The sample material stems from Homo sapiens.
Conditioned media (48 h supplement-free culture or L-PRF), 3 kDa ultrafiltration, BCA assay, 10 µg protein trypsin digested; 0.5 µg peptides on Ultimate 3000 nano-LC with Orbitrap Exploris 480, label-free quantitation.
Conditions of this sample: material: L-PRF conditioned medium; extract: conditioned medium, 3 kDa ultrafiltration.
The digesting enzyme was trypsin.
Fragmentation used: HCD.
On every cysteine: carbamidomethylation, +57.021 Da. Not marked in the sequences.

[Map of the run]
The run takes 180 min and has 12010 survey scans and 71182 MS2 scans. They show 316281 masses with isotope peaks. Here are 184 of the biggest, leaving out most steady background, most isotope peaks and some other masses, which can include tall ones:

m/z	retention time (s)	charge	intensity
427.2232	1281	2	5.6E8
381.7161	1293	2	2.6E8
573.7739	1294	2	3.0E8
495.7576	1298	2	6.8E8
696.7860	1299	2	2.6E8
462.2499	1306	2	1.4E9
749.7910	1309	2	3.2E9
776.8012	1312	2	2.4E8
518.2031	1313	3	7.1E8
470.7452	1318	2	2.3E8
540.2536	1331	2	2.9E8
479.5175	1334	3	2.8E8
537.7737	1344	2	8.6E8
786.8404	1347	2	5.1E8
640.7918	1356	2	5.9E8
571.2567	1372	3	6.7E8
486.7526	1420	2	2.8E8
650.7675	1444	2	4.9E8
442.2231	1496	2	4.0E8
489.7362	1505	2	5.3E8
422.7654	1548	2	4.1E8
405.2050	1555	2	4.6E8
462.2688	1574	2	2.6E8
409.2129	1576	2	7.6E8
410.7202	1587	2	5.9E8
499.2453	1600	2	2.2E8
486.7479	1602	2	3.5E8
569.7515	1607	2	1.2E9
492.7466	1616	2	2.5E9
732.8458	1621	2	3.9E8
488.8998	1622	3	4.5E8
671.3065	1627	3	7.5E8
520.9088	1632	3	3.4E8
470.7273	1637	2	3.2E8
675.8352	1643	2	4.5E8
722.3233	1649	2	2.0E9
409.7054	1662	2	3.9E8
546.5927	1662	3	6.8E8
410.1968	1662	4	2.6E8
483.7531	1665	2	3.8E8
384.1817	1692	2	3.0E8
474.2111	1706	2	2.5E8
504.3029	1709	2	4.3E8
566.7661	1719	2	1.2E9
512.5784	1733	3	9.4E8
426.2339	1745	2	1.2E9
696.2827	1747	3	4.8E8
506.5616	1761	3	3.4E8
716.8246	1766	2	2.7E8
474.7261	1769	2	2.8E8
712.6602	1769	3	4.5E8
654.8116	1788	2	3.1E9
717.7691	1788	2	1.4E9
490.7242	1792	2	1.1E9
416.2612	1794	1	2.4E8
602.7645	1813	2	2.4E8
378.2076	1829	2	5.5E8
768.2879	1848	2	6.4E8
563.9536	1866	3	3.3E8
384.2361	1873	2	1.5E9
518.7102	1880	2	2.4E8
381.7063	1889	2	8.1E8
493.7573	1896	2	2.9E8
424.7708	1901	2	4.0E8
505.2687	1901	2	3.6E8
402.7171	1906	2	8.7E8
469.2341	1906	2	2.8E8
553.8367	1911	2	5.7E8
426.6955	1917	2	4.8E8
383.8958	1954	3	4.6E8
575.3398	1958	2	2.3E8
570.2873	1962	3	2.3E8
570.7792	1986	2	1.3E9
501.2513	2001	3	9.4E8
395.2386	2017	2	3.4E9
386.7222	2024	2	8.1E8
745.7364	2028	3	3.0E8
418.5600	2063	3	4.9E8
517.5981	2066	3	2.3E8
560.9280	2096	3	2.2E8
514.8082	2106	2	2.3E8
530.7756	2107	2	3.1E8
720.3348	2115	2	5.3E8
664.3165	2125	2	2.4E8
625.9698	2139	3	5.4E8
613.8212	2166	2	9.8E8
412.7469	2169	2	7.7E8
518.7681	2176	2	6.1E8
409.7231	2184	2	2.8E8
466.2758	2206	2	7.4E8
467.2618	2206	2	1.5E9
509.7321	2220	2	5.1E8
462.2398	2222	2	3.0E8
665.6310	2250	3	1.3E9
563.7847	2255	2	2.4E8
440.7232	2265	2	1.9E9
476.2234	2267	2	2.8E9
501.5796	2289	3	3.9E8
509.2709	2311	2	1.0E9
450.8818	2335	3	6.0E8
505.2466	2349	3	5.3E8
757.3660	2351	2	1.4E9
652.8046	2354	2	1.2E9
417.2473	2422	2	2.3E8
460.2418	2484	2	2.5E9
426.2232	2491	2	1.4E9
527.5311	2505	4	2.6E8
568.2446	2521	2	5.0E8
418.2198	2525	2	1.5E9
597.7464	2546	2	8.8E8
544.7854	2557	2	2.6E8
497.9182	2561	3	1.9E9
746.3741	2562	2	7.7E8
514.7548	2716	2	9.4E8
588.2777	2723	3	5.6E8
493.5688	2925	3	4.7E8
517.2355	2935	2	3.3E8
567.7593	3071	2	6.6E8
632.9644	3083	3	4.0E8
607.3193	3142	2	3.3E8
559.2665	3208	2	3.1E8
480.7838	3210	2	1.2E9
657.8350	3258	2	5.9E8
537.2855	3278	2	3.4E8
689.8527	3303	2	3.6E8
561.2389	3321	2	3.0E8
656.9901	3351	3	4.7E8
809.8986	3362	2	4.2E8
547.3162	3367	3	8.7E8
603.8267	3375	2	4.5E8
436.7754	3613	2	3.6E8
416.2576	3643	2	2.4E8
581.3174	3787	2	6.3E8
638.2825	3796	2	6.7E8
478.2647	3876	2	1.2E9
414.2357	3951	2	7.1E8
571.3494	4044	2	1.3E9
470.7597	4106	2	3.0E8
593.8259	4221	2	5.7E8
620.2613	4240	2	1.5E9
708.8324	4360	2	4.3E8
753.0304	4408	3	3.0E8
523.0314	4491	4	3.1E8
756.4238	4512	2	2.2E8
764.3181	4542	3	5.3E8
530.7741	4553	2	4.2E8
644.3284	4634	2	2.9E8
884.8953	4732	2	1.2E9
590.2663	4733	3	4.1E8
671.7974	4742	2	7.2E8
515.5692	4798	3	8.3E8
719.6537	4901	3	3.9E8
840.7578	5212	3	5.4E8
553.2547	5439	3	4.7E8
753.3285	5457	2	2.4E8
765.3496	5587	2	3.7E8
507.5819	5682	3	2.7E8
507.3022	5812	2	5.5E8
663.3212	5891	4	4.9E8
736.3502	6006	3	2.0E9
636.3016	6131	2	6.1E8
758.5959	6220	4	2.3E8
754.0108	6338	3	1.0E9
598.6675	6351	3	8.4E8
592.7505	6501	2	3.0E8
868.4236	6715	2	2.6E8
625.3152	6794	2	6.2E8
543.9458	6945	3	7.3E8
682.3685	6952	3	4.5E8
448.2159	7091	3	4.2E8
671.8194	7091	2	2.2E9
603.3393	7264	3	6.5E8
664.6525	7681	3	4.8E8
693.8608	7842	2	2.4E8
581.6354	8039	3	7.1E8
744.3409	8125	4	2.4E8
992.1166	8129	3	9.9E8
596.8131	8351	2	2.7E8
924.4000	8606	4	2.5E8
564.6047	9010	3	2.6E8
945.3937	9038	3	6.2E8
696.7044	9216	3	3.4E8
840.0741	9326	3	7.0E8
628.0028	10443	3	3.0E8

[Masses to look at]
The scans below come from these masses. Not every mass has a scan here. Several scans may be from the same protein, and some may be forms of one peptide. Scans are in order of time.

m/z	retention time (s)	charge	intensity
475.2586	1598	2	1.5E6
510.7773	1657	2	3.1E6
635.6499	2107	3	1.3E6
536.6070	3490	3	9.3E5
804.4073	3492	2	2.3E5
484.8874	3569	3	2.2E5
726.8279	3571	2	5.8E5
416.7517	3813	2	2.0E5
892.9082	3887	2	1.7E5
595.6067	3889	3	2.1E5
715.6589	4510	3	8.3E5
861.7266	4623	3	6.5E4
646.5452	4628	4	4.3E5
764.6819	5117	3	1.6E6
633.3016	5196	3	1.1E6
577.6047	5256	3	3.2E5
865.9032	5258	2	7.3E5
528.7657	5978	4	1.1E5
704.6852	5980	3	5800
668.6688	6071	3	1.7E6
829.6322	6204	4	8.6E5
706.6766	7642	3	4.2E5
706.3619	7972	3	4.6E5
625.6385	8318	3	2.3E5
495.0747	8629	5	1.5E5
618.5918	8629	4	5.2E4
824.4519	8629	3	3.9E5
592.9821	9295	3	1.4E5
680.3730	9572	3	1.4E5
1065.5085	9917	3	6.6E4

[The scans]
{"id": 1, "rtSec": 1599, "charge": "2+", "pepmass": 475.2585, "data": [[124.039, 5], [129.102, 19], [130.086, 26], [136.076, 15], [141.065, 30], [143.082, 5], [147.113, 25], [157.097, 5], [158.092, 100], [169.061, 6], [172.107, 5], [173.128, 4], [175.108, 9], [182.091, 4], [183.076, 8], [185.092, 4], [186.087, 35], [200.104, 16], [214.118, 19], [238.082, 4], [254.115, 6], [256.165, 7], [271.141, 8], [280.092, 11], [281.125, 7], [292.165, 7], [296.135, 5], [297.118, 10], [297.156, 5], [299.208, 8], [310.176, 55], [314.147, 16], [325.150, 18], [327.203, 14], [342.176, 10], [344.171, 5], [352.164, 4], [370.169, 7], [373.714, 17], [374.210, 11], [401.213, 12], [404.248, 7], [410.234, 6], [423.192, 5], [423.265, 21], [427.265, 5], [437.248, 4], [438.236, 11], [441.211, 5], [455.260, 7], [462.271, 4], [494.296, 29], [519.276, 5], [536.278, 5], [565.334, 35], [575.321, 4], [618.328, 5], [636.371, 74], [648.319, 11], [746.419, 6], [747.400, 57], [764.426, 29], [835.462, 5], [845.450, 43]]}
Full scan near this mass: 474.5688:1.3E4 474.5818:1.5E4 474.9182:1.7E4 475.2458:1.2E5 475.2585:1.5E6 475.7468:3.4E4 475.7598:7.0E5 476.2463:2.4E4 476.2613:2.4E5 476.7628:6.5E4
Peak annotations: y1+ (147.113), y2+ (310.176), y3+ (423.265), y4+ (494.296), y5+ (565.334), y6+ (636.371), y7+ (764.426), y8+ (835.462), b2+ (186.087), b3+ (314.147), y1-H2O+ (129.102), y1-NH3+ (130.086), y2-H2O+ (292.165), y7-NH3+ (747.400), y7-NH3++ (374.210), b2-NH3+ (169.061), b3-H2O+ (296.135), b3-NH3+ (297.118), a2+ (158.092), int AA (143.082), int AQ-CO (172.107), int AQ (200.104), int AAA (214.118), int AAL (256.165), int AQA (271.141), int AAAL (327.203), int AQAA (342.176), imm. Y (136.076)
Plausible peptides: {"NAQAAALYK": 0.99}

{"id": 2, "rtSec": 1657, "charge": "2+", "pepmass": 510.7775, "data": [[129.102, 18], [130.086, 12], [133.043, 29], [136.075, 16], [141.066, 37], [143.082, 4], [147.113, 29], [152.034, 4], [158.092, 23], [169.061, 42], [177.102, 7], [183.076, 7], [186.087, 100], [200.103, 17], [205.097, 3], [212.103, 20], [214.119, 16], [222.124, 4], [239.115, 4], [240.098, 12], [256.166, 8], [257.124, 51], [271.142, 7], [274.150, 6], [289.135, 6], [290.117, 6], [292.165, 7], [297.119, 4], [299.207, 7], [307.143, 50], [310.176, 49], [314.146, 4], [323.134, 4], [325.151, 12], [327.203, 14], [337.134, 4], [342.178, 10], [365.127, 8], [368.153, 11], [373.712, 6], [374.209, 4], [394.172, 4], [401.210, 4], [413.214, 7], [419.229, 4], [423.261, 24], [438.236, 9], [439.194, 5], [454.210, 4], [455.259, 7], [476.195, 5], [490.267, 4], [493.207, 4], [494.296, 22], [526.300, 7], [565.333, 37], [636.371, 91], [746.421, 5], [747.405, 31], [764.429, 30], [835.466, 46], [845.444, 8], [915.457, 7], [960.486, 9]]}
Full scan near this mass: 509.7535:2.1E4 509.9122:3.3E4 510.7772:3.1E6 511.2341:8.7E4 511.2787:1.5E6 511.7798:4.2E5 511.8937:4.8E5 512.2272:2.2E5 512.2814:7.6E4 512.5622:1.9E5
Compared with scan 1, this peptide measures about 71.04 Da heavier. The peaks in common include scan 1's y1+, y2+, y3+, y4+, y5+, y6+, y7+ and y8+. Moved by the same mass: that scan's b2+ to 257.124 (b3+ here).
Peak annotations: y1+ (147.113), y2+ (310.176), y3+ (423.261), y4+ (494.296), y5+ (565.333), y6+ (636.371), y7+ (764.429), y8+ (835.466), b2+ (186.087), b3+ (257.124), y1-H2O+ (129.102), y1-NH3+ (130.086), y2-H2O+ (292.165), y7-NH3+ (747.405), y7-NH3++ (374.209), b2-NH3+ (169.061), b3-H2O+ (239.115), b3-NH3+ (240.098), b4-NH3+ (368.153), b5-NH3+ (439.194), a2+ (158.092), int AA (143.082), int AQ (200.103), int AAA (214.119), int AAL (256.166), int AQA (271.142), int NAQ (314.146), int AAAL (327.203), int AQAA (342.178), int AALY (419.229), imm. Y (136.075)
Plausible peptides: {"ANAQAAALYK": 0.99}

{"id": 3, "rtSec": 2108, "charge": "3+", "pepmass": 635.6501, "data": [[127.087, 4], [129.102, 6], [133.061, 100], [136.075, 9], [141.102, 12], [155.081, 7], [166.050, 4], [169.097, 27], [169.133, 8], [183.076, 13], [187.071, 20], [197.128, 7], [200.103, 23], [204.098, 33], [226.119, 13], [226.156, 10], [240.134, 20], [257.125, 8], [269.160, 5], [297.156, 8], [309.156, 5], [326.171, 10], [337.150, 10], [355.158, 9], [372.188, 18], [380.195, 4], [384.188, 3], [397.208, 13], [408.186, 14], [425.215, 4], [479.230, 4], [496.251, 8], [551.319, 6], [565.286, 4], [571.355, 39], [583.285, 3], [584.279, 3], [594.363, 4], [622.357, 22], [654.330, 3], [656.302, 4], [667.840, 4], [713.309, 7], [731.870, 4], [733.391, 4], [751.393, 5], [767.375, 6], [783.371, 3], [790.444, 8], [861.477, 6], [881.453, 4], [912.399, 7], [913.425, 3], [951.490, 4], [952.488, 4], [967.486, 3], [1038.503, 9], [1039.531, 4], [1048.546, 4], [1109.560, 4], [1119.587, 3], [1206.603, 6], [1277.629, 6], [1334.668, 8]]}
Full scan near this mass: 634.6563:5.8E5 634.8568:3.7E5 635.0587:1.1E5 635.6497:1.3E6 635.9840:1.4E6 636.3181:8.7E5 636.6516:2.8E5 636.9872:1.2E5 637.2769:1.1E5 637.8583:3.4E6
Peak annotations: y1+ (133.061), y2+ (204.098), y4+ (372.188), b2+ (200.103), b3+ (257.125), b5+ (425.215), b6+ (496.251), b7+ (583.285), b9+ (783.371), b10+ (912.399), b15++ (731.870), b16++ (767.375), y2-NH3+ (187.071), y4-NH3+ (355.158), b2-NH3+ (183.076), b4-NH3+ (337.150), b5-NH3+ (408.186), b6-NH3+ (479.230), int GP-CO (127.087), int PA-CO (141.102), int GP (155.081), int PA (169.097), int PV-CO (169.133), int PV (197.128), int GPA (226.119), int PK (226.156), int PAA (240.134), int GPAA (297.156), int PVE (326.171), int PVEA (397.208), int PKPVE (551.319), int PKPVEA (622.357)
Plausible peptides: {"AQGPAASAEEPKPVEAPAAN": 0.99}

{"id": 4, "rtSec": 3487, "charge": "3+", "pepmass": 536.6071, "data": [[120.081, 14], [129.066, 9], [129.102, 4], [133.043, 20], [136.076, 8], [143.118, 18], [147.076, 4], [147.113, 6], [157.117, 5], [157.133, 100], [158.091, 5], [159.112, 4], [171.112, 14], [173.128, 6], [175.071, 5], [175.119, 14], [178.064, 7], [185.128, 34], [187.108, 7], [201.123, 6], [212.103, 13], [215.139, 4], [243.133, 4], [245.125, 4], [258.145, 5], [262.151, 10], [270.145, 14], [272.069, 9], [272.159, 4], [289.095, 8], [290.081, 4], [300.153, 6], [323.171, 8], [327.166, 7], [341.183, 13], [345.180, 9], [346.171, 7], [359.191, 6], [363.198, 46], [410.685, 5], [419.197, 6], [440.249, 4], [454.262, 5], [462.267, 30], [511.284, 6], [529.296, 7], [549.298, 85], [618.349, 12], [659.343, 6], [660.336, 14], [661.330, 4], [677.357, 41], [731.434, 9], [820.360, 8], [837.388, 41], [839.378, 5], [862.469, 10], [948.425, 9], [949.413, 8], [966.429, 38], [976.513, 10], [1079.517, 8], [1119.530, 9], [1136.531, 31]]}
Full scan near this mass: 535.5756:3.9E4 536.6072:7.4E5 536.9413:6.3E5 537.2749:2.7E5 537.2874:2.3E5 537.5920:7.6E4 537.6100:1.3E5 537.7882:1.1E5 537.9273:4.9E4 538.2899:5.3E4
Peak annotations: y1+ (175.119), y2+ (262.151), y3+ (363.198), y4+ (462.267), y5+ (549.298), y6+ (677.357), y7+ (837.388), y7++ (419.197), y8+ (966.429), y9+ (1079.517), y10+ (1136.531), b2+ (185.128), b3+ (272.159), b4+ (359.191), b6+ (529.296), y1-NH3+ (158.091), y2-NH3+ (245.125), y3-NH3+ (346.171), y6-H2O+ (659.343), y6-NH3+ (660.336), y7-NH3+ (820.360), y7-NH3++ (410.685), y8-H2O+ (948.425), b4-H2O+ (341.183), b5-H2O+ (454.262), b6-H2O+ (511.284), a2+ (157.133), int IG-CO (143.118), int SS-CO (147.076), int SV-CO (159.112), int IG (171.112), int IS-CO (173.128), int SS (175.071), int SV (187.108), int IS (201.123), int LE-CO (215.139), int LE (243.133), int SIG (258.145), int EC-H2O (272.069), int CQ (289.095), int EC (290.081), int GLE (300.153), imm. C(cam) (133.043)
Plausible peptides: {"AISSIGLECQSVTSR": 0.99}

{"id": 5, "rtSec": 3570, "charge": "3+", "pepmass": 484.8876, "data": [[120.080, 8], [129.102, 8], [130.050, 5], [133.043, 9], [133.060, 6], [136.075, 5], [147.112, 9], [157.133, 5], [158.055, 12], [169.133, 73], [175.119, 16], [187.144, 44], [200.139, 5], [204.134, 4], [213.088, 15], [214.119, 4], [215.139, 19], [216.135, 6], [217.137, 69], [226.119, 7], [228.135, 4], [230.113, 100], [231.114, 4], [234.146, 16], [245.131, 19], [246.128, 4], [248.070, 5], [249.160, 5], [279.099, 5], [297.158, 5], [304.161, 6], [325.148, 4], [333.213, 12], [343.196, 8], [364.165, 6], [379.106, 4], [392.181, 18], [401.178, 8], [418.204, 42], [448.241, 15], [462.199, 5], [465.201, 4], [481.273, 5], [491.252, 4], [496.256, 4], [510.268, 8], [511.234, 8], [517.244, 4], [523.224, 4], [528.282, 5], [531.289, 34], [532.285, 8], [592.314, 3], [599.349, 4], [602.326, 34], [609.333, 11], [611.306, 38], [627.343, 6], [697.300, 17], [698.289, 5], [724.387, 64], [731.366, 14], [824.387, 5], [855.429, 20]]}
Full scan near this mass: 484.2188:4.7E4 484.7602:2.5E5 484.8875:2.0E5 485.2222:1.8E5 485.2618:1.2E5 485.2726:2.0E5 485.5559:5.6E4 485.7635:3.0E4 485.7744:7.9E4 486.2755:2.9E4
Peak annotations: y1+ (175.119), y2+ (304.161), y3+ (418.204), y4+ (531.289), y5+ (602.326), y6+ (731.366), b2+ (215.139), b4+ (462.199), y3-NH3+ (401.178), a2+ (187.144), imm. C(cam) (133.043)
Plausible peptides: {"TLCSMEEAINER": 0.99}

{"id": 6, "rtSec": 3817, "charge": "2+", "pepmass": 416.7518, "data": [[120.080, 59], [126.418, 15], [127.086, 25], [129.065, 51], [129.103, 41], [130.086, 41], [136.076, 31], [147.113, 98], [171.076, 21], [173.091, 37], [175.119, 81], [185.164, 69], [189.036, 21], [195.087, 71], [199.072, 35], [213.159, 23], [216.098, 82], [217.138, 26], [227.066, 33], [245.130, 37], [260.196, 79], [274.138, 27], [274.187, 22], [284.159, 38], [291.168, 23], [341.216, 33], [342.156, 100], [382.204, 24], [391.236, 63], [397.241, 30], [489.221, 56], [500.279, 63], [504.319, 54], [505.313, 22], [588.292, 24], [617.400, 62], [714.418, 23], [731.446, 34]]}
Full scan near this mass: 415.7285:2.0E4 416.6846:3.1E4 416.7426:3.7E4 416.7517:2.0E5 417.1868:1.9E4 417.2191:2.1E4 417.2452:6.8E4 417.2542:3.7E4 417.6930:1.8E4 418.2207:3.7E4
Peak annotations: y1+ (147.113), y2+ (260.196), y3+ (391.236), y4+ (504.319), y5+ (617.400), y6+ (731.446), b2+ (216.098), y1-H2O+ (129.103), y1-NH3+ (130.086), y6-NH3+ (714.418), b2-NH3+ (199.072), int NLL (341.216)
Plausible peptides: {"TNLLMLK": 0.98}

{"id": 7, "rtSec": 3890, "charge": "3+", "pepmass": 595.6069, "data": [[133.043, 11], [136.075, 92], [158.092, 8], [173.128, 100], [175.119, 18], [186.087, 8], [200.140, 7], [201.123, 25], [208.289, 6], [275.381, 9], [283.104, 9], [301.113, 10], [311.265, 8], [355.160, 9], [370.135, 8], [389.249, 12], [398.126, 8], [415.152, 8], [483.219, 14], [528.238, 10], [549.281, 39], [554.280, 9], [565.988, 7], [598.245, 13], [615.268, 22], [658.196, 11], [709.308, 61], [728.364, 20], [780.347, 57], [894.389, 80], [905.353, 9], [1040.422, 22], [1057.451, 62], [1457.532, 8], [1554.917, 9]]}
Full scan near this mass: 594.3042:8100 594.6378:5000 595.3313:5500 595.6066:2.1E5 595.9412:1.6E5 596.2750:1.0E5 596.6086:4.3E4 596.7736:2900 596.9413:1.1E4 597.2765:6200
Peak annotations: y1+ (175.119), y3+ (389.249), y4+ (549.281), y5+ (709.308), y5++ (355.160), y6+ (780.347), y7+ (894.389), y8+ (1057.451), b2+ (201.123), b6+ (615.268), b7+ (728.364), y1-NH3+ (158.092), y8-NH3+ (1040.422), b5-H2O+ (483.219), b6-NH3+ (598.245), a2+ (173.128), int GQ (186.087), int DGQ (301.113), imm. C(cam) (133.043), imm. Y (136.075)
Plausible peptides: {"SLDGQNIYNACCTLR": 0.99}

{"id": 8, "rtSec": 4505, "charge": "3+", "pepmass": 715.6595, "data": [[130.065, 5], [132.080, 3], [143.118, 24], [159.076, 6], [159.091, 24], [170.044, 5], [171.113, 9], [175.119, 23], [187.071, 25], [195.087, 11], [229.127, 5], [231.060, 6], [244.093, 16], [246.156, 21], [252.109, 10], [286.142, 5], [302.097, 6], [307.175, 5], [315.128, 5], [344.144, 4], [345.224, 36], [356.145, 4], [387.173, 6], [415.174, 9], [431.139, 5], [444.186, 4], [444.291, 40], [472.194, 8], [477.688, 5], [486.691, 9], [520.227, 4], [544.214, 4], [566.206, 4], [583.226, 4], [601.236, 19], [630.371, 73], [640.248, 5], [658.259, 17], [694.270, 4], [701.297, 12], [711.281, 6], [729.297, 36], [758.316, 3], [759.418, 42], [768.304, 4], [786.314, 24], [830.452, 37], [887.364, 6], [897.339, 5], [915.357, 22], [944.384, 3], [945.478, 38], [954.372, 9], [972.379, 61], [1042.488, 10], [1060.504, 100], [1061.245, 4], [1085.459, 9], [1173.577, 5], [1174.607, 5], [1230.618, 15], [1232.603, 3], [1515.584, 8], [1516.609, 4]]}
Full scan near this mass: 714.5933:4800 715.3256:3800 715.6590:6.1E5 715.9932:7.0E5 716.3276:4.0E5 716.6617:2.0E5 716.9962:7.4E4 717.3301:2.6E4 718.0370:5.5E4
Peak annotations: y1+ (175.119), y2+ (246.156), y3+ (345.224), y4+ (444.291), y5+ (630.371), y6+ (759.418), y7+ (830.452), y8+ (945.478), y9+ (1060.504), y10+ (1173.577), y11+ (1230.618), b2+ (195.087), b3+ (252.109), b4+ (415.174), b5+ (472.194), b6+ (601.236), b7+ (658.259), b8+ (729.297), b9+ (786.314), b10+ (915.357), b11+ (972.379), b11++ (486.691), b12+ (1085.459), b16+ (1515.584), y2-NH3+ (229.127), y5-NH3++ (307.175), y9-H2O+ (1042.488), b6-H2O+ (583.226), b7-H2O+ (640.248), b8-H2O+ (711.281), b8-H2O++ (356.145), b9-H2O+ (768.304), b10-H2O+ (897.339), b11-H2O+ (954.372), b11-H2O++ (477.688), a8+ (701.297), a9+ (758.316), a10+ (887.364), a11+ (944.384), int GI-CO (143.118), int GE-CO (159.076), int GI (171.113), int GE (187.071), int DD (231.060), int GEG (244.093), int GID (286.142), int DDA (302.097), int GEGA (315.128), int IDD (344.144), int DDAE (431.139), imm. W (159.091)
Plausible peptides: {"GHGYGEGAGEGIDDAEWVVAR": 0.98}

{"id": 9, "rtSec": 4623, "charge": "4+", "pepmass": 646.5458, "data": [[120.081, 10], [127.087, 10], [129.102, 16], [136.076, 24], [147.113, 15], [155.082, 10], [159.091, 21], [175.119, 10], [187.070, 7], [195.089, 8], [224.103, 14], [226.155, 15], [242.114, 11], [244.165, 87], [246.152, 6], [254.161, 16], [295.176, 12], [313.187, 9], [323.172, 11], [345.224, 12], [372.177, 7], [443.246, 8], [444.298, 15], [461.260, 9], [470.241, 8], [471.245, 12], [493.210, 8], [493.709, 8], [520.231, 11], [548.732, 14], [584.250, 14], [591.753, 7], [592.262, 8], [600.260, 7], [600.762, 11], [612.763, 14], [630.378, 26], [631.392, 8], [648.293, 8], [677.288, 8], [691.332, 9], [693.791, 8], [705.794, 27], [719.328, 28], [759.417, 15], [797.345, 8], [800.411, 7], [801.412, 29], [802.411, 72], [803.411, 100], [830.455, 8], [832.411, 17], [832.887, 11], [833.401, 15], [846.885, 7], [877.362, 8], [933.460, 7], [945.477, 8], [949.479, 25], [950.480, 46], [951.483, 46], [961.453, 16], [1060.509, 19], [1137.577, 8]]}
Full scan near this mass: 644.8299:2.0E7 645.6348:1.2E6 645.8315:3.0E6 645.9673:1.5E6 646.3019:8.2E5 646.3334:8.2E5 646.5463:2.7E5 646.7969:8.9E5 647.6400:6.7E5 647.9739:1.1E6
Compared with scan 8, this peptide measures about 438.20 Da heavier. Recurring here: scan 8's y2+, y3+, y4+, y5+, y6+, y7+, y8+ and y9+. Moved by the same mass, divided by the ion's charge: that scan's b11++ to 705.794 (b15++ here).
Peak annotations: y1+ (175.119), y2+ (246.152), y3+ (345.224), y4+ (444.298), y5+ (630.378), y6+ (759.417), y7+ (830.455), y8+ (945.477), y9+ (1060.509), b2+ (195.089), b10++ (520.231), b11++ (548.732), b12++ (584.250), b13++ (612.763), b14++ (677.288), b15++ (705.794), b18++ (877.362), imm. F (120.081), imm. Y (136.076), imm. W (159.091)
Plausible peptides: {"HGPFGHGYGEGAGEGIDDAEWVVAR": 0.99}

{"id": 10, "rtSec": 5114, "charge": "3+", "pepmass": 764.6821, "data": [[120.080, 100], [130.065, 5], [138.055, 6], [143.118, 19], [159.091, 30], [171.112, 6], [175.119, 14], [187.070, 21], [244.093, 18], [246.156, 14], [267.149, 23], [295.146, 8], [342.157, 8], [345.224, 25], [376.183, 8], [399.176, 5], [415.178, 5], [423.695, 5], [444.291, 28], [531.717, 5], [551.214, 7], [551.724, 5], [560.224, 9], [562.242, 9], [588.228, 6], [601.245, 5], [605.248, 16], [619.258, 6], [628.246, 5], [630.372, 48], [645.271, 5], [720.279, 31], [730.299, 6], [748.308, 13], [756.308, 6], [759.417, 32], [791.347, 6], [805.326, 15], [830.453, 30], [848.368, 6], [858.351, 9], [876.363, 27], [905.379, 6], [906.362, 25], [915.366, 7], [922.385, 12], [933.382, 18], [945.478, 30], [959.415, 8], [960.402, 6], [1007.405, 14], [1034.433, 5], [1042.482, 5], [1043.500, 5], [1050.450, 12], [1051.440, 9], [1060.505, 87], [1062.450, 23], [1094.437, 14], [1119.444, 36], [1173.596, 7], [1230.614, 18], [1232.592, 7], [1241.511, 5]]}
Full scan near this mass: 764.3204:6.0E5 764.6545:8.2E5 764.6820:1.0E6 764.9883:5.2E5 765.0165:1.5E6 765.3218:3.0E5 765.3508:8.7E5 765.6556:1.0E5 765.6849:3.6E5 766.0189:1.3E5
Against scan 8, this peptide measures about 147.07 Da heavier. Recurring here: scan 8's y4+, y5+, y6+, y7+, y8+, y9+, y10+ and y11+. Shifted by that mass: that scan's b2+ to 342.157 (b3+ here), b3+ to 399.176 (b4+ here), b4+ to 562.242 (b5+ here), b5+ to 619.258 (b6+ here), b6+ to 748.308 (b7+ here).
Peak annotations: y1+ (175.119), y2+ (246.156), y3+ (345.224), y4+ (444.291), y5+ (630.372), y6+ (759.417), y7+ (830.453), y8+ (945.478), y9+ (1060.505), y10+ (1173.596), y11+ (1230.614), b3+ (342.157), b4+ (399.176), b5+ (562.242), b6+ (619.258), b7+ (748.308), b8+ (805.326), b9+ (876.363), b10+ (933.382), b11++ (531.717), b12+ (1119.444), b12++ (560.224), y9-H2O+ (1042.482), b6-H2O+ (601.245), b7-H2O+ (730.299), b9-H2O+ (858.351), b10-H2O+ (915.366), b12-H2O++ (551.214), b21-H2O++ (1050.450), a9+ (848.368), int GI-CO (143.118), int GI (171.112), int GE (187.070), int GEG (244.093), imm. F (120.080), imm. W (159.091)
Plausible peptides: {"FGHGYGEGAGEGIDDAEWVVAR": 0.99}

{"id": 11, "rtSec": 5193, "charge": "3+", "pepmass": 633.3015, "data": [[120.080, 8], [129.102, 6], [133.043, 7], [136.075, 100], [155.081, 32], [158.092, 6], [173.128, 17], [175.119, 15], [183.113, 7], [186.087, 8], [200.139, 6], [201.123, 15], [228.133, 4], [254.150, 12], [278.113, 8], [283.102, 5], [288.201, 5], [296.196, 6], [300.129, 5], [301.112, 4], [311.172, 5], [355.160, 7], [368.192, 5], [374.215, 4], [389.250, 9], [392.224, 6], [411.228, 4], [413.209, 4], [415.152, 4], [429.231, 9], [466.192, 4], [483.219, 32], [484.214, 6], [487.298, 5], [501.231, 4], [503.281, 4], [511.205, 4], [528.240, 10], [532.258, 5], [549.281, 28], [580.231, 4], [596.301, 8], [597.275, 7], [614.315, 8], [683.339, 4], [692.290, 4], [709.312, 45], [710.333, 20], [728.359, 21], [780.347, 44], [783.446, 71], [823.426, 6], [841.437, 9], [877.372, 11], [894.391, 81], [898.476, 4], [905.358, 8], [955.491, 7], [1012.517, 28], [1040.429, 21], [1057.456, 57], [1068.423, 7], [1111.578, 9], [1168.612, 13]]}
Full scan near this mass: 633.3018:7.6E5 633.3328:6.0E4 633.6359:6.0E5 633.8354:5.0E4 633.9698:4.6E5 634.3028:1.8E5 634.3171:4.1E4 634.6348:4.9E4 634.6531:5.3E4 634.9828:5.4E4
Relative to scan 7, the neutral mass is about 113.08 Da heavier. Recurring here: that scan's y1+, y3+, y4+, y5+, y5++, y6+, y7+ and y8+. Shifted by that mass: scan 7's b6+ to 728.359 (b7+ here), b7+ to 841.437 (b8+ here).
Peak annotations: y1+ (175.119), y2+ (288.201), y3+ (389.250), y4+ (549.281), y5+ (709.312), y5++ (355.160), y6+ (780.347), y7+ (894.391), y8+ (1057.456), b2+ (201.123), b4+ (429.231), b6+ (614.315), b7+ (728.359), b8+ (841.437), y1-NH3+ (158.092), y4-NH3+ (532.258), y5-NH3+ (692.290), y7-NH3+ (877.372), y8-NH3+ (1040.429), b2-H2O+ (183.113), b3-H2O+ (296.196), b4-H2O+ (411.228), b6-H2O+ (596.301), b8-H2O+ (823.426), a2+ (173.128), int GQ (186.087), int NI-CO (200.139), int NI (228.133), int YN (278.113), int GQN (300.129), int DGQ (301.112), imm. C(cam) (133.043), imm. Y (136.075)
Plausible peptides: {"LSLDGQNIYNACCTLR": 0.99}

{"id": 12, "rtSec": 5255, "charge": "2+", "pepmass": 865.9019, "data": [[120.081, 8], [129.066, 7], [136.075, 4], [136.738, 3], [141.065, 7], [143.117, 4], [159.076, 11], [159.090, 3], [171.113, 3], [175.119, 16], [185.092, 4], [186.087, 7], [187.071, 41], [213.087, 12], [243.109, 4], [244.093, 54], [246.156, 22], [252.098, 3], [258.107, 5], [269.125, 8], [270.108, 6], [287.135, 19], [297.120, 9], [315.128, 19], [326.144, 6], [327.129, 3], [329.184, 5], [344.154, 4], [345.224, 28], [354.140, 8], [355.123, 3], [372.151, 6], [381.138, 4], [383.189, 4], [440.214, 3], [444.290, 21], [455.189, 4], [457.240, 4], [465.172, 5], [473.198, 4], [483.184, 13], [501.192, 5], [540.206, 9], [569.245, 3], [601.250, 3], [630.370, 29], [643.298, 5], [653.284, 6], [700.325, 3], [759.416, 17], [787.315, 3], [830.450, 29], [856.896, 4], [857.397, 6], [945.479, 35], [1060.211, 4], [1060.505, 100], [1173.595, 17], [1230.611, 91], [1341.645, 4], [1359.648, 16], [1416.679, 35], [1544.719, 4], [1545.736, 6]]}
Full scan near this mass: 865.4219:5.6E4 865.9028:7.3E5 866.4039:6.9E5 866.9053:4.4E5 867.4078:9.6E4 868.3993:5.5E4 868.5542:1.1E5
Against scan 8, this peptide measures about 414.17 Da lighter. The peaks in common include that scan's y4+, y5+, y6+, y7+, y8+, y9+, y10+ and y11+. Shifted by that mass: that scan's b6+ to 187.071 (b2+ here), b7+ to 244.093 (b3+ here), b8+ to 315.128 (b4+ here), b9+ to 372.151 (b5+ here), b10+ to 501.192 (b6+ here).
Peak annotations: y1+ (175.119), y2+ (246.156), y3+ (345.224), y4+ (444.290), y5+ (630.370), y6+ (759.416), y7+ (830.450), y8+ (945.479), y9+ (1060.505), y10+ (1173.595), y11+ (1230.611), y12+ (1359.648), y13+ (1416.679), y15+ (1544.719), b2+ (187.071), b3+ (244.093), b4+ (315.128), b5+ (372.151), b6+ (501.192), y12-H2O+ (1341.645), y13-NH3++ (700.325), b4-H2O+ (297.120), b5-H2O+ (354.140), b6-H2O+ (483.184), b7-H2O+ (540.206), b8-H2O+ (653.284), a2+ (159.076), a4+ (287.135), a5+ (344.154), a6+ (473.198), prec-H2O++ (856.896), int GA (129.066), int GI-CO (143.117), int GI (171.113), int GAG (186.087), int EGA (258.107), imm. W (159.090), prec-H2O++ M+1 (857.397)
Plausible peptides: {"GEGAGEGIDDAEWVVAR": 0.99}

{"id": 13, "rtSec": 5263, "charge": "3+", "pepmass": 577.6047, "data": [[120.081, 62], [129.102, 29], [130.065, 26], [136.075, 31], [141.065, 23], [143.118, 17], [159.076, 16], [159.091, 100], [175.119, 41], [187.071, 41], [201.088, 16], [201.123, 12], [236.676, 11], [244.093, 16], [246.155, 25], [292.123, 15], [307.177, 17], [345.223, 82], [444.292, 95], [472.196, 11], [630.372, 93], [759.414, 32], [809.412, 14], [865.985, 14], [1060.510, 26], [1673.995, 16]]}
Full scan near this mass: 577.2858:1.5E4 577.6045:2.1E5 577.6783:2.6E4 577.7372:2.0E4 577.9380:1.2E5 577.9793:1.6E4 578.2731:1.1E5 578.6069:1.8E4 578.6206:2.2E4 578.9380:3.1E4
The same neutral mass as scan 12, at another charge and at about the same time. The peaks in common include scan 12's b3+, y1+, y2+, y3+, y4+, y5+, y6+ and y9+.
Peak annotations: y1+ (175.119), y2+ (246.155), y3+ (345.223), y4+ (444.292), y5+ (630.372), y6+ (759.414), y9+ (1060.510), b2+ (187.071), b3+ (244.093), y5-NH3++ (307.177), a2+ (159.076), int AE (201.088), imm. W (159.091)
Plausible peptides: {"GEGAGEGIDDAEWVVAR": 0.99}

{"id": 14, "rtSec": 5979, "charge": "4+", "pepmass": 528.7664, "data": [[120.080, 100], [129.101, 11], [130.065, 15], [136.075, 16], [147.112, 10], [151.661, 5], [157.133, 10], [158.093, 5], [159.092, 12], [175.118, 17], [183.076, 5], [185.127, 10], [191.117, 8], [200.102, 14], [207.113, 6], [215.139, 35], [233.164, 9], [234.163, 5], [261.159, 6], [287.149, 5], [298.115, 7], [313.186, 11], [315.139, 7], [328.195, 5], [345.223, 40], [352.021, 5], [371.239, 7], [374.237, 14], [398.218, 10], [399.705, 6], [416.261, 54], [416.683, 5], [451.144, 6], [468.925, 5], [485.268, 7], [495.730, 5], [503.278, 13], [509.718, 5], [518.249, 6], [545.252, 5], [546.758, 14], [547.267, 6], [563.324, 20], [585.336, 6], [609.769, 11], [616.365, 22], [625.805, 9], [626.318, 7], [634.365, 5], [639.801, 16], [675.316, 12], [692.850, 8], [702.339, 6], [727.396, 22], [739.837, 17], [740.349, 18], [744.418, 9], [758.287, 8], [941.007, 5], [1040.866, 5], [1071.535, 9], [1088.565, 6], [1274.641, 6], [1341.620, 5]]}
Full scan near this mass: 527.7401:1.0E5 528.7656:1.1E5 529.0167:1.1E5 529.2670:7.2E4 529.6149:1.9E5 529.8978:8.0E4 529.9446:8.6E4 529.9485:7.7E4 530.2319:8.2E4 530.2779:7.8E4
Peak annotations: y1+ (175.118), y3+ (345.223), y4+ (416.261), y5+ (563.324), y6+ (634.365), b2+ (261.159), b3+ (398.218), b10++ (518.249), b11++ (546.758), b12++ (639.801), b13++ (675.316), b14++ (739.837), y1-NH3+ (158.093), y3-NH3+ (328.195), a2+ (233.164), imm. F (120.080), imm. W (159.092)
Plausible peptides: {"FLHGLGDTGHGWAEAFAGIR": 0.99}

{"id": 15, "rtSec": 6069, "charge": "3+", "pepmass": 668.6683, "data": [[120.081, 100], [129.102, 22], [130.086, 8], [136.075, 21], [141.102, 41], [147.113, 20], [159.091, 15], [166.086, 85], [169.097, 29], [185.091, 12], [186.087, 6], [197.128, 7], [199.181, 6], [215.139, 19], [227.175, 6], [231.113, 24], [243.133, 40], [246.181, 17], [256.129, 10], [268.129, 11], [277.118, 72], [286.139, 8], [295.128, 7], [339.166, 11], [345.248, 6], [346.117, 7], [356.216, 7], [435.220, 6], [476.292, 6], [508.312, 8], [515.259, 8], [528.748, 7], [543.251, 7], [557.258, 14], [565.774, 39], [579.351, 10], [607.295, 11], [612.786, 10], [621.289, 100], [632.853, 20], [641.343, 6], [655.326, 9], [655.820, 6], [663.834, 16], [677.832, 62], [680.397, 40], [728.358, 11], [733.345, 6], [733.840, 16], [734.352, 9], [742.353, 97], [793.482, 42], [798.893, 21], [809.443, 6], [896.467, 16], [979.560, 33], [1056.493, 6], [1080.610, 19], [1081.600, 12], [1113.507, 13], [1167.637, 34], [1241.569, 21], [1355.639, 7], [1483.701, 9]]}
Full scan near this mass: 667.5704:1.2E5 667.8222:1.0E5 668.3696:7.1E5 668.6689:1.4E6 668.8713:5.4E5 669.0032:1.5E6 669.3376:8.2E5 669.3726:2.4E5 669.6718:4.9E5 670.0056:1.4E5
Peak annotations: y1+ (166.086), y2+ (295.128), b4+ (476.292), b8+ (896.467), b9+ (1056.493), b9++ (528.748), b10+ (1113.507), b10++ (557.258), b11+ (1241.569), b11++ (621.289), b12++ (677.832), b13+ (1483.701), b13++ (742.353), b14++ (798.893), y2-H2O+ (277.118), b13-H2O++ (733.345), b13-NH3++ (733.840), int GQ (186.087), int IL-CO (199.181), int LE-CO (215.139), int IL (227.175), int LE (243.133), int CGQ (346.117), int LEI (356.216), imm. F (120.081), imm. Y (136.075)
Plausible peptides: {"KPLHYAADCGQLEILEF": 0.99}

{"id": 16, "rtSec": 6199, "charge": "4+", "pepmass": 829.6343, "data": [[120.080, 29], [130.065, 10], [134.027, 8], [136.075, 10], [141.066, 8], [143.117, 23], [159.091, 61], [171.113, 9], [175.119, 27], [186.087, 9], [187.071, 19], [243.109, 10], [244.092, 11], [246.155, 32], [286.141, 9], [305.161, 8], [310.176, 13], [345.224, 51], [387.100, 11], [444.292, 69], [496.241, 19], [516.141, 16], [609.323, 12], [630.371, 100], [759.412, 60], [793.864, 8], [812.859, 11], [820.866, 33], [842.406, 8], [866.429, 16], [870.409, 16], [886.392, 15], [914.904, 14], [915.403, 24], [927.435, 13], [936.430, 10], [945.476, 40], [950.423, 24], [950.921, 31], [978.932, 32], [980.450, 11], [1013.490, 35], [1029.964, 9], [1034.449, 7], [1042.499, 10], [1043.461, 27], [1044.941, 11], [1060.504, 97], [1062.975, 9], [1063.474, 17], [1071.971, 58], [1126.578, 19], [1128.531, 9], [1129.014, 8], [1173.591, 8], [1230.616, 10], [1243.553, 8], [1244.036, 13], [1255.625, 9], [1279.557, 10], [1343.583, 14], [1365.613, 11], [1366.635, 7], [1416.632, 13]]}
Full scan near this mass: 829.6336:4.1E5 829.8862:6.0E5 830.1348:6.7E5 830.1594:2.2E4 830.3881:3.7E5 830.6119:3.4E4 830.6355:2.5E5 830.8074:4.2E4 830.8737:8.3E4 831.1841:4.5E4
Against scan 9, the neutral mass is about 732.35 Da heavier. Shared peaks include that scan's y1+, y2+, y3+, y4+, y5+, y6+, y8+ and y9+. Shifted by that mass, divided by the ion's charge: scan 9's b2+ to 927.435 (b10+ here), b10++ to 886.392 (b18++ here), b11++ to 914.904 (b19++ here), b12++ to 950.423 (b20++ here), b13++ to 978.932 (b21++ here).
Peak annotations: y1+ (175.119), y2+ (246.155), y3+ (345.224), y4+ (444.292), y5+ (630.371), y6+ (759.412), y8+ (945.476), y9+ (1060.504), y10+ (1173.591), y11+ (1230.616), b3+ (186.087), b9+ (870.409), b10+ (927.435), b18++ (886.392), b19++ (914.904), b20++ (950.423), b21++ (978.932), b22++ (1043.461), b23++ (1071.971), b28++ (1343.583), y9-H2O+ (1042.499), b22-H2O++ (1034.449), int GI-CO (143.117), int GI (171.113), int EG (187.071), int GEG (244.092), int GID (286.141), imm. F (120.080), imm. Y (136.075), imm. W (159.091), b19++ M+1 (915.403), b20++ M+1 (950.921)
Plausible peptides: {"GGAFEGTLHGPFGHGYGEGAGEGIDDAEWVVAR": 0.99}

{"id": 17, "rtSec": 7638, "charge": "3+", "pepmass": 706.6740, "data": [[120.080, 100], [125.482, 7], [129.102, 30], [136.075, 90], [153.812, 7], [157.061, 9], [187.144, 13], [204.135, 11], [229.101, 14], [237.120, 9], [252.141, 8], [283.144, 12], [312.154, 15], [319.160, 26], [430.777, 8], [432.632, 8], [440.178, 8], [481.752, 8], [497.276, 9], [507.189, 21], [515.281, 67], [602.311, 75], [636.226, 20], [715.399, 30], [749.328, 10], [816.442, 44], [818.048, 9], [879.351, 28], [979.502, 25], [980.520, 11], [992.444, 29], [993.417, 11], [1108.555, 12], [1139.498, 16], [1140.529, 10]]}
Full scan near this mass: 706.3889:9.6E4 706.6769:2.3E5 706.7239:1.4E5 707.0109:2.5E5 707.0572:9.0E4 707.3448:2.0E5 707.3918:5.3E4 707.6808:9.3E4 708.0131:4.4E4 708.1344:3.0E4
Peak annotations: y2+ (204.135), y3+ (319.160), y5+ (515.281), y6+ (602.311), y7+ (715.399), y8+ (816.442), y9+ (979.502), b7+ (879.351), b7++ (440.178), b8+ (992.444), b9+ (1139.498), y1-H2O+ (129.102), y5-H2O+ (497.276), y10-H2O+ (1108.555), int PM (229.101), int PVD (312.154), int PMYD (507.189), int PMYDE (636.226), imm. F (120.080), imm. Y (136.075)
Plausible peptides: {"DKPMYDEIFYTLSPVDGK": 0.99}

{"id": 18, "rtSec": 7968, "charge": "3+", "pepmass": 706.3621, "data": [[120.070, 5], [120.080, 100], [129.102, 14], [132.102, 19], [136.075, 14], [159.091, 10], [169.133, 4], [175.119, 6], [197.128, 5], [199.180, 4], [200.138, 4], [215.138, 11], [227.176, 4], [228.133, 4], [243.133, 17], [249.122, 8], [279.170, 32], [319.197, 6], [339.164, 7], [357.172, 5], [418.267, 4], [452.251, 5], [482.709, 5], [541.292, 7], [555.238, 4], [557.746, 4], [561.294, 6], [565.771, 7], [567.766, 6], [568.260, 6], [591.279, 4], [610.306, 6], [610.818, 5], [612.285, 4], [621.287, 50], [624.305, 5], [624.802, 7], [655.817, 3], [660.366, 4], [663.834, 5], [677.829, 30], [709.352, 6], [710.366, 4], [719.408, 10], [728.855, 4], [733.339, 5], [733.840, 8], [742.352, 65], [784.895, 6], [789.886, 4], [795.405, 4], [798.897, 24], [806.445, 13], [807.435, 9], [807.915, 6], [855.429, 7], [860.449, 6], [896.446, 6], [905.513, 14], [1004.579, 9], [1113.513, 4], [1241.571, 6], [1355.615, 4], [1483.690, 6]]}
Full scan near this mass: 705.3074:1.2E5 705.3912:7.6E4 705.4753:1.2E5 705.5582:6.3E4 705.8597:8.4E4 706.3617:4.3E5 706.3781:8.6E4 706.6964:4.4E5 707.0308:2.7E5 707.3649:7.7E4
Relative to scan 15, this peptide measures about 113.08 Da heavier. Shared peaks include scan 15's b10+, b11+, b11++, b12++, b13+, b13++ and b14++. Shifted by that mass: that scan's y1+ to 279.170 (y2+ here).
Peak annotations: y1+ (132.102), y2+ (279.170), y8+ (1004.579), b8+ (896.446), b10+ (1113.513), b11+ (1241.571), b11++ (621.287), b12++ (677.829), b13+ (1483.690), b13++ (742.352), b14++ (798.897), b15++ (855.429), b11-H2O++ (612.285), b13-H2O++ (733.339), b13-NH3++ (733.840), b14-H2O++ (789.886), int IL-CO (199.180), int LE-CO (215.138), int IL (227.176), int LE (243.133), imm. F (120.080), imm. Y (136.075)
Plausible peptides: {"KPLHYAADCGQLEILEFL": 0.99}

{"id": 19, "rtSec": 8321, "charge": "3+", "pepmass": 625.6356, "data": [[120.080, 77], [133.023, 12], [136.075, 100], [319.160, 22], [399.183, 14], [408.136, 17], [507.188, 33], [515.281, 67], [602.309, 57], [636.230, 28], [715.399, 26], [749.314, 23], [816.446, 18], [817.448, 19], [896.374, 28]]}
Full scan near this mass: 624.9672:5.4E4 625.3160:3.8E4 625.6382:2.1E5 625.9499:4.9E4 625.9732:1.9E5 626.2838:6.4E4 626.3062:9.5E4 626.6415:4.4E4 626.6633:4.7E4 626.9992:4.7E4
Against scan 17, this peptide measures about 243.12 Da lighter. Shared peaks include that scan's y3+, y5+, y6+, y7+ and y8+. Shifted by that mass: scan 17's b7+ to 636.230 (b5+ here), b8+ to 749.314 (b6+ here), b9+ to 896.374 (b7+ here).
Peak annotations: y3+ (319.160), y5+ (515.281), y6+ (602.309), y7+ (715.399), y8+ (816.446), b4+ (507.188), b5+ (636.230), b6+ (749.314), b7+ (896.374), int SPVD (399.183), int YDE (408.136), imm. F (120.080), imm. Y (136.075), y8+ M+1 (817.448)
Plausible peptides: {"PMYDEIFYTLSPVDGK": 0.99}

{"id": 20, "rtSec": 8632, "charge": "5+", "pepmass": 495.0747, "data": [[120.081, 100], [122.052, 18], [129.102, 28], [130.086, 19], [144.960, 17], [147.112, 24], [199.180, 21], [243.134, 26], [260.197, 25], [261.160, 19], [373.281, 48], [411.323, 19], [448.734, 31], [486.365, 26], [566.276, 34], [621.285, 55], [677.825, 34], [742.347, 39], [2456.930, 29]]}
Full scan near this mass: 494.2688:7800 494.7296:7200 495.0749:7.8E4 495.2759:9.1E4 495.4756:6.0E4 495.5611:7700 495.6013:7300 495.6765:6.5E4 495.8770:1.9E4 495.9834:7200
Relative to scan 18, the neutral mass is about 354.27 Da heavier. Recurring here: scan 18's b11++, b12++ and b13++. Moved by the same mass: scan 18's y1+ to 486.365 (y4+ here).
Peak annotations: y1+ (147.112), y2+ (260.197), y3+ (373.281), y4+ (486.365), b8++ (448.734), b11++ (621.285), b12++ (677.825), b13++ (742.347), y1-H2O+ (129.102), y1-NH3+ (130.086), int LE (243.134), int FL (261.160), imm. F (120.081)
Plausible peptides: {"KPLHYAADCGQLEILEFLLLK": 0.90}

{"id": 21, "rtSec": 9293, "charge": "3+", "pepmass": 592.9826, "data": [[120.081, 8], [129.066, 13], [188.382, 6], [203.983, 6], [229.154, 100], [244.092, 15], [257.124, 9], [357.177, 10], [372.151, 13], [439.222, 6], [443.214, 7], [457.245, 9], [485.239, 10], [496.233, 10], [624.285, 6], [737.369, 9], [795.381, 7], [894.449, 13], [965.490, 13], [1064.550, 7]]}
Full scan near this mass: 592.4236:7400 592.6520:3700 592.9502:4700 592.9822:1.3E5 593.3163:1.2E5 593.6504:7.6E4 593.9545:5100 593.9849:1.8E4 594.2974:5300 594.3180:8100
Peak annotations: y2+ (229.154), b2+ (129.066), b3+ (257.124), b4+ (372.151), b5+ (485.239), b8-NH3+ (795.381), int QD (244.092), int QDL (357.177), int DLVD (443.214)
Plausible peptides: {"GAQDLVDILQGHMVAPL": 0.90}

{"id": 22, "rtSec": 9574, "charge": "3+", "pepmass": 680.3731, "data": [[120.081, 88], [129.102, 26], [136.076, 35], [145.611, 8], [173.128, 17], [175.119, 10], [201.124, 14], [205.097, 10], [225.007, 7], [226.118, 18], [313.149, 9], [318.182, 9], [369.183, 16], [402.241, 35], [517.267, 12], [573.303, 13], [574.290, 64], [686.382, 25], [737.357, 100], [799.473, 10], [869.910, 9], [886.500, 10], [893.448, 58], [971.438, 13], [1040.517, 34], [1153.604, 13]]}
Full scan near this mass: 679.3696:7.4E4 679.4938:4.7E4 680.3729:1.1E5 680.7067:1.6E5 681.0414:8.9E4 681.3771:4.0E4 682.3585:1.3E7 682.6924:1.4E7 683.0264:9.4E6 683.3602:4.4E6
Peak annotations: y1+ (175.119), y3+ (402.241), y4+ (517.267), y5+ (574.290), y6+ (737.357), y6++ (369.183), y8+ (893.448), y9+ (1040.517), y10+ (1153.604), b2+ (201.124), b8+ (886.500), a2+ (173.128), int FG (205.097), int PQ (226.118), int PQS (313.149), int LFG (318.182), int PQSLF (573.303), imm. F (120.081), imm. Y (136.076)
Plausible peptides: {"VTPQSLFILFGVYGDVQR": 0.99}

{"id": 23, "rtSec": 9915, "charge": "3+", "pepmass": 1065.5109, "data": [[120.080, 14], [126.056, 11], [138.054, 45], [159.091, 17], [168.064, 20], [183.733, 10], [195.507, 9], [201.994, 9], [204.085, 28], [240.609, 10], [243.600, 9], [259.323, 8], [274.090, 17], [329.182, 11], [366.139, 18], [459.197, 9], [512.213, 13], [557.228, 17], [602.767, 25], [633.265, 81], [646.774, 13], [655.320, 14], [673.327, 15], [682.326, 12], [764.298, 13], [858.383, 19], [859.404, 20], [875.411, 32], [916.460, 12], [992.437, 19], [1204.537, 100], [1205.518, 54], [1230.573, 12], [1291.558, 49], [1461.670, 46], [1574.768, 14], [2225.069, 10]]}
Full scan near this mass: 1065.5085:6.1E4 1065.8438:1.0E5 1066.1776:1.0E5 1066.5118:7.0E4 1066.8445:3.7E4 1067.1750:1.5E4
Peak annotations: y9+ (992.437), y11+ (1204.537), y11++ (602.767), y12+ (1291.558), y14+ (1461.670), y15+ (1574.768), b3+ (329.182), b6+ (673.327), b8+ (875.411), b5-NH3+ (557.228), b6-H2O+ (655.320), b8-NH3+ (858.383), int PSWFD (633.265), imm. F (120.080), imm. W (159.091)
Plausible peptides: {"TLNMNVAMPSWFDIIGLSPDSQEDESGIK": 0.90}

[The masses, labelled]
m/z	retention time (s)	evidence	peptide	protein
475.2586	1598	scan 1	NAQAAALYK	CAPG
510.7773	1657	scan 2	ANAQAAALYK	CAPG
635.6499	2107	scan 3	AQGPAASAEEPKPVEAPAAN	BASP1
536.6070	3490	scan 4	AISSIGLECQSVTSR	RETN
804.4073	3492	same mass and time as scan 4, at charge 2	AISSIGLECQSVTSR	RETN
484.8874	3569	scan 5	TLCSMEEAINER	RETN
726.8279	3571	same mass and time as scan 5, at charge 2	TLCSMEEAINER	RETN
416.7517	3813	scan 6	TNLLMLK	PTBP1 (or a close relative)
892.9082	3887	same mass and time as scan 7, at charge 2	SLDGQNIYNACCTLR	PTBP1
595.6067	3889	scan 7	SLDGQNIYNACCTLR	PTBP1
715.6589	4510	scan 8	GHGYGEGAGEGIDDAEWVVAR	EHD3
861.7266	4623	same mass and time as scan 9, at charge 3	HGPFGHGYGEGAGEGIDDAEWVVAR	EHD3
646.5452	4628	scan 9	HGPFGHGYGEGAGEGIDDAEWVVAR	EHD3
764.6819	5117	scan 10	FGHGYGEGAGEGIDDAEWVVAR	EHD3
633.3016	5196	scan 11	LSLDGQNIYNACCTLR	PTBP1
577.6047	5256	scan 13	GEGAGEGIDDAEWVVAR	EHD3
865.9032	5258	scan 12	GEGAGEGIDDAEWVVAR	EHD3
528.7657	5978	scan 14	FLHGLGDTGHGWAEAFAGIR	LYPLA1
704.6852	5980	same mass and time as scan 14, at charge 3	FLHGLGDTGHGWAEAFAGIR	LYPLA1
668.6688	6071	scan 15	KPLHYAADCGQLEILEF	MTPN
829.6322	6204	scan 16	GGAFEGTLHGPFGHGYGEGAGEGIDDAEWVVAR	EHD3
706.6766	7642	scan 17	DKPMYDEIFYTLSPVDGK	EHD3
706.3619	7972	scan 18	KPLHYAADCGQLEILEFL	MTPN
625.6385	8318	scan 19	PMYDEIFYTLSPVDGK	EHD3
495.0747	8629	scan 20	KPLHYAADCGQLEILEFLLLK	MTPN
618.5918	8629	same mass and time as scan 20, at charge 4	KPLHYAADCGQLEILEFLLLK	MTPN
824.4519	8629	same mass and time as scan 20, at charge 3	KPLHYAADCGQLEILEFLLLK	MTPN
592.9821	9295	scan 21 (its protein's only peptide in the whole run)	GAQDLVDILQGHMVAPL	CDKN2D (rests on one peptide)
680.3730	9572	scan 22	VTPQSLFILFGVYGDVQR	PTBP1
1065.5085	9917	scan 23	TLNMNVAMPSWFDIIGLSPDSQEDESGIK	LYPLA1

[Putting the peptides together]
- Scans 1 and 2: 2 peptides of Macrophage-capping protein (CAPG, P40121). These scans cover residues 244-253 of its 348 residues.
- Scans 4 and 5: 2 peptides of Resistin (RETN, Q9HD89). These scans cover residues 20-31 and 43-57 of its 108 residues.
- Scans 6, 7, 11 and 22: 4 peptides of Polypyrimidine tract-binding protein 1 (PTBP1, P26599). These scans cover residues 86-92, 239-254 and 375-392 of its 557 residues. 1 of the peptides could also come from a close relative.
- Scans 8, 9, 10, 12, 13, 16, 17 and 19: 7 peptides of EH domain-containing protein 3 (EHD3, Q9NZN3). These scans cover residues 411-461 of its 535 residues.
- Scans 14 and 23: 2 peptides of Acyl-protein thioesterase 1 (LYPLA1, O75608). These scans cover residues 26-45 and 62-90 of its 230 residues.
- Scans 15, 18 and 20: 3 peptides of Myotrophin (MTPN, P58546). These scans cover residues 37-57 of its 118 residues.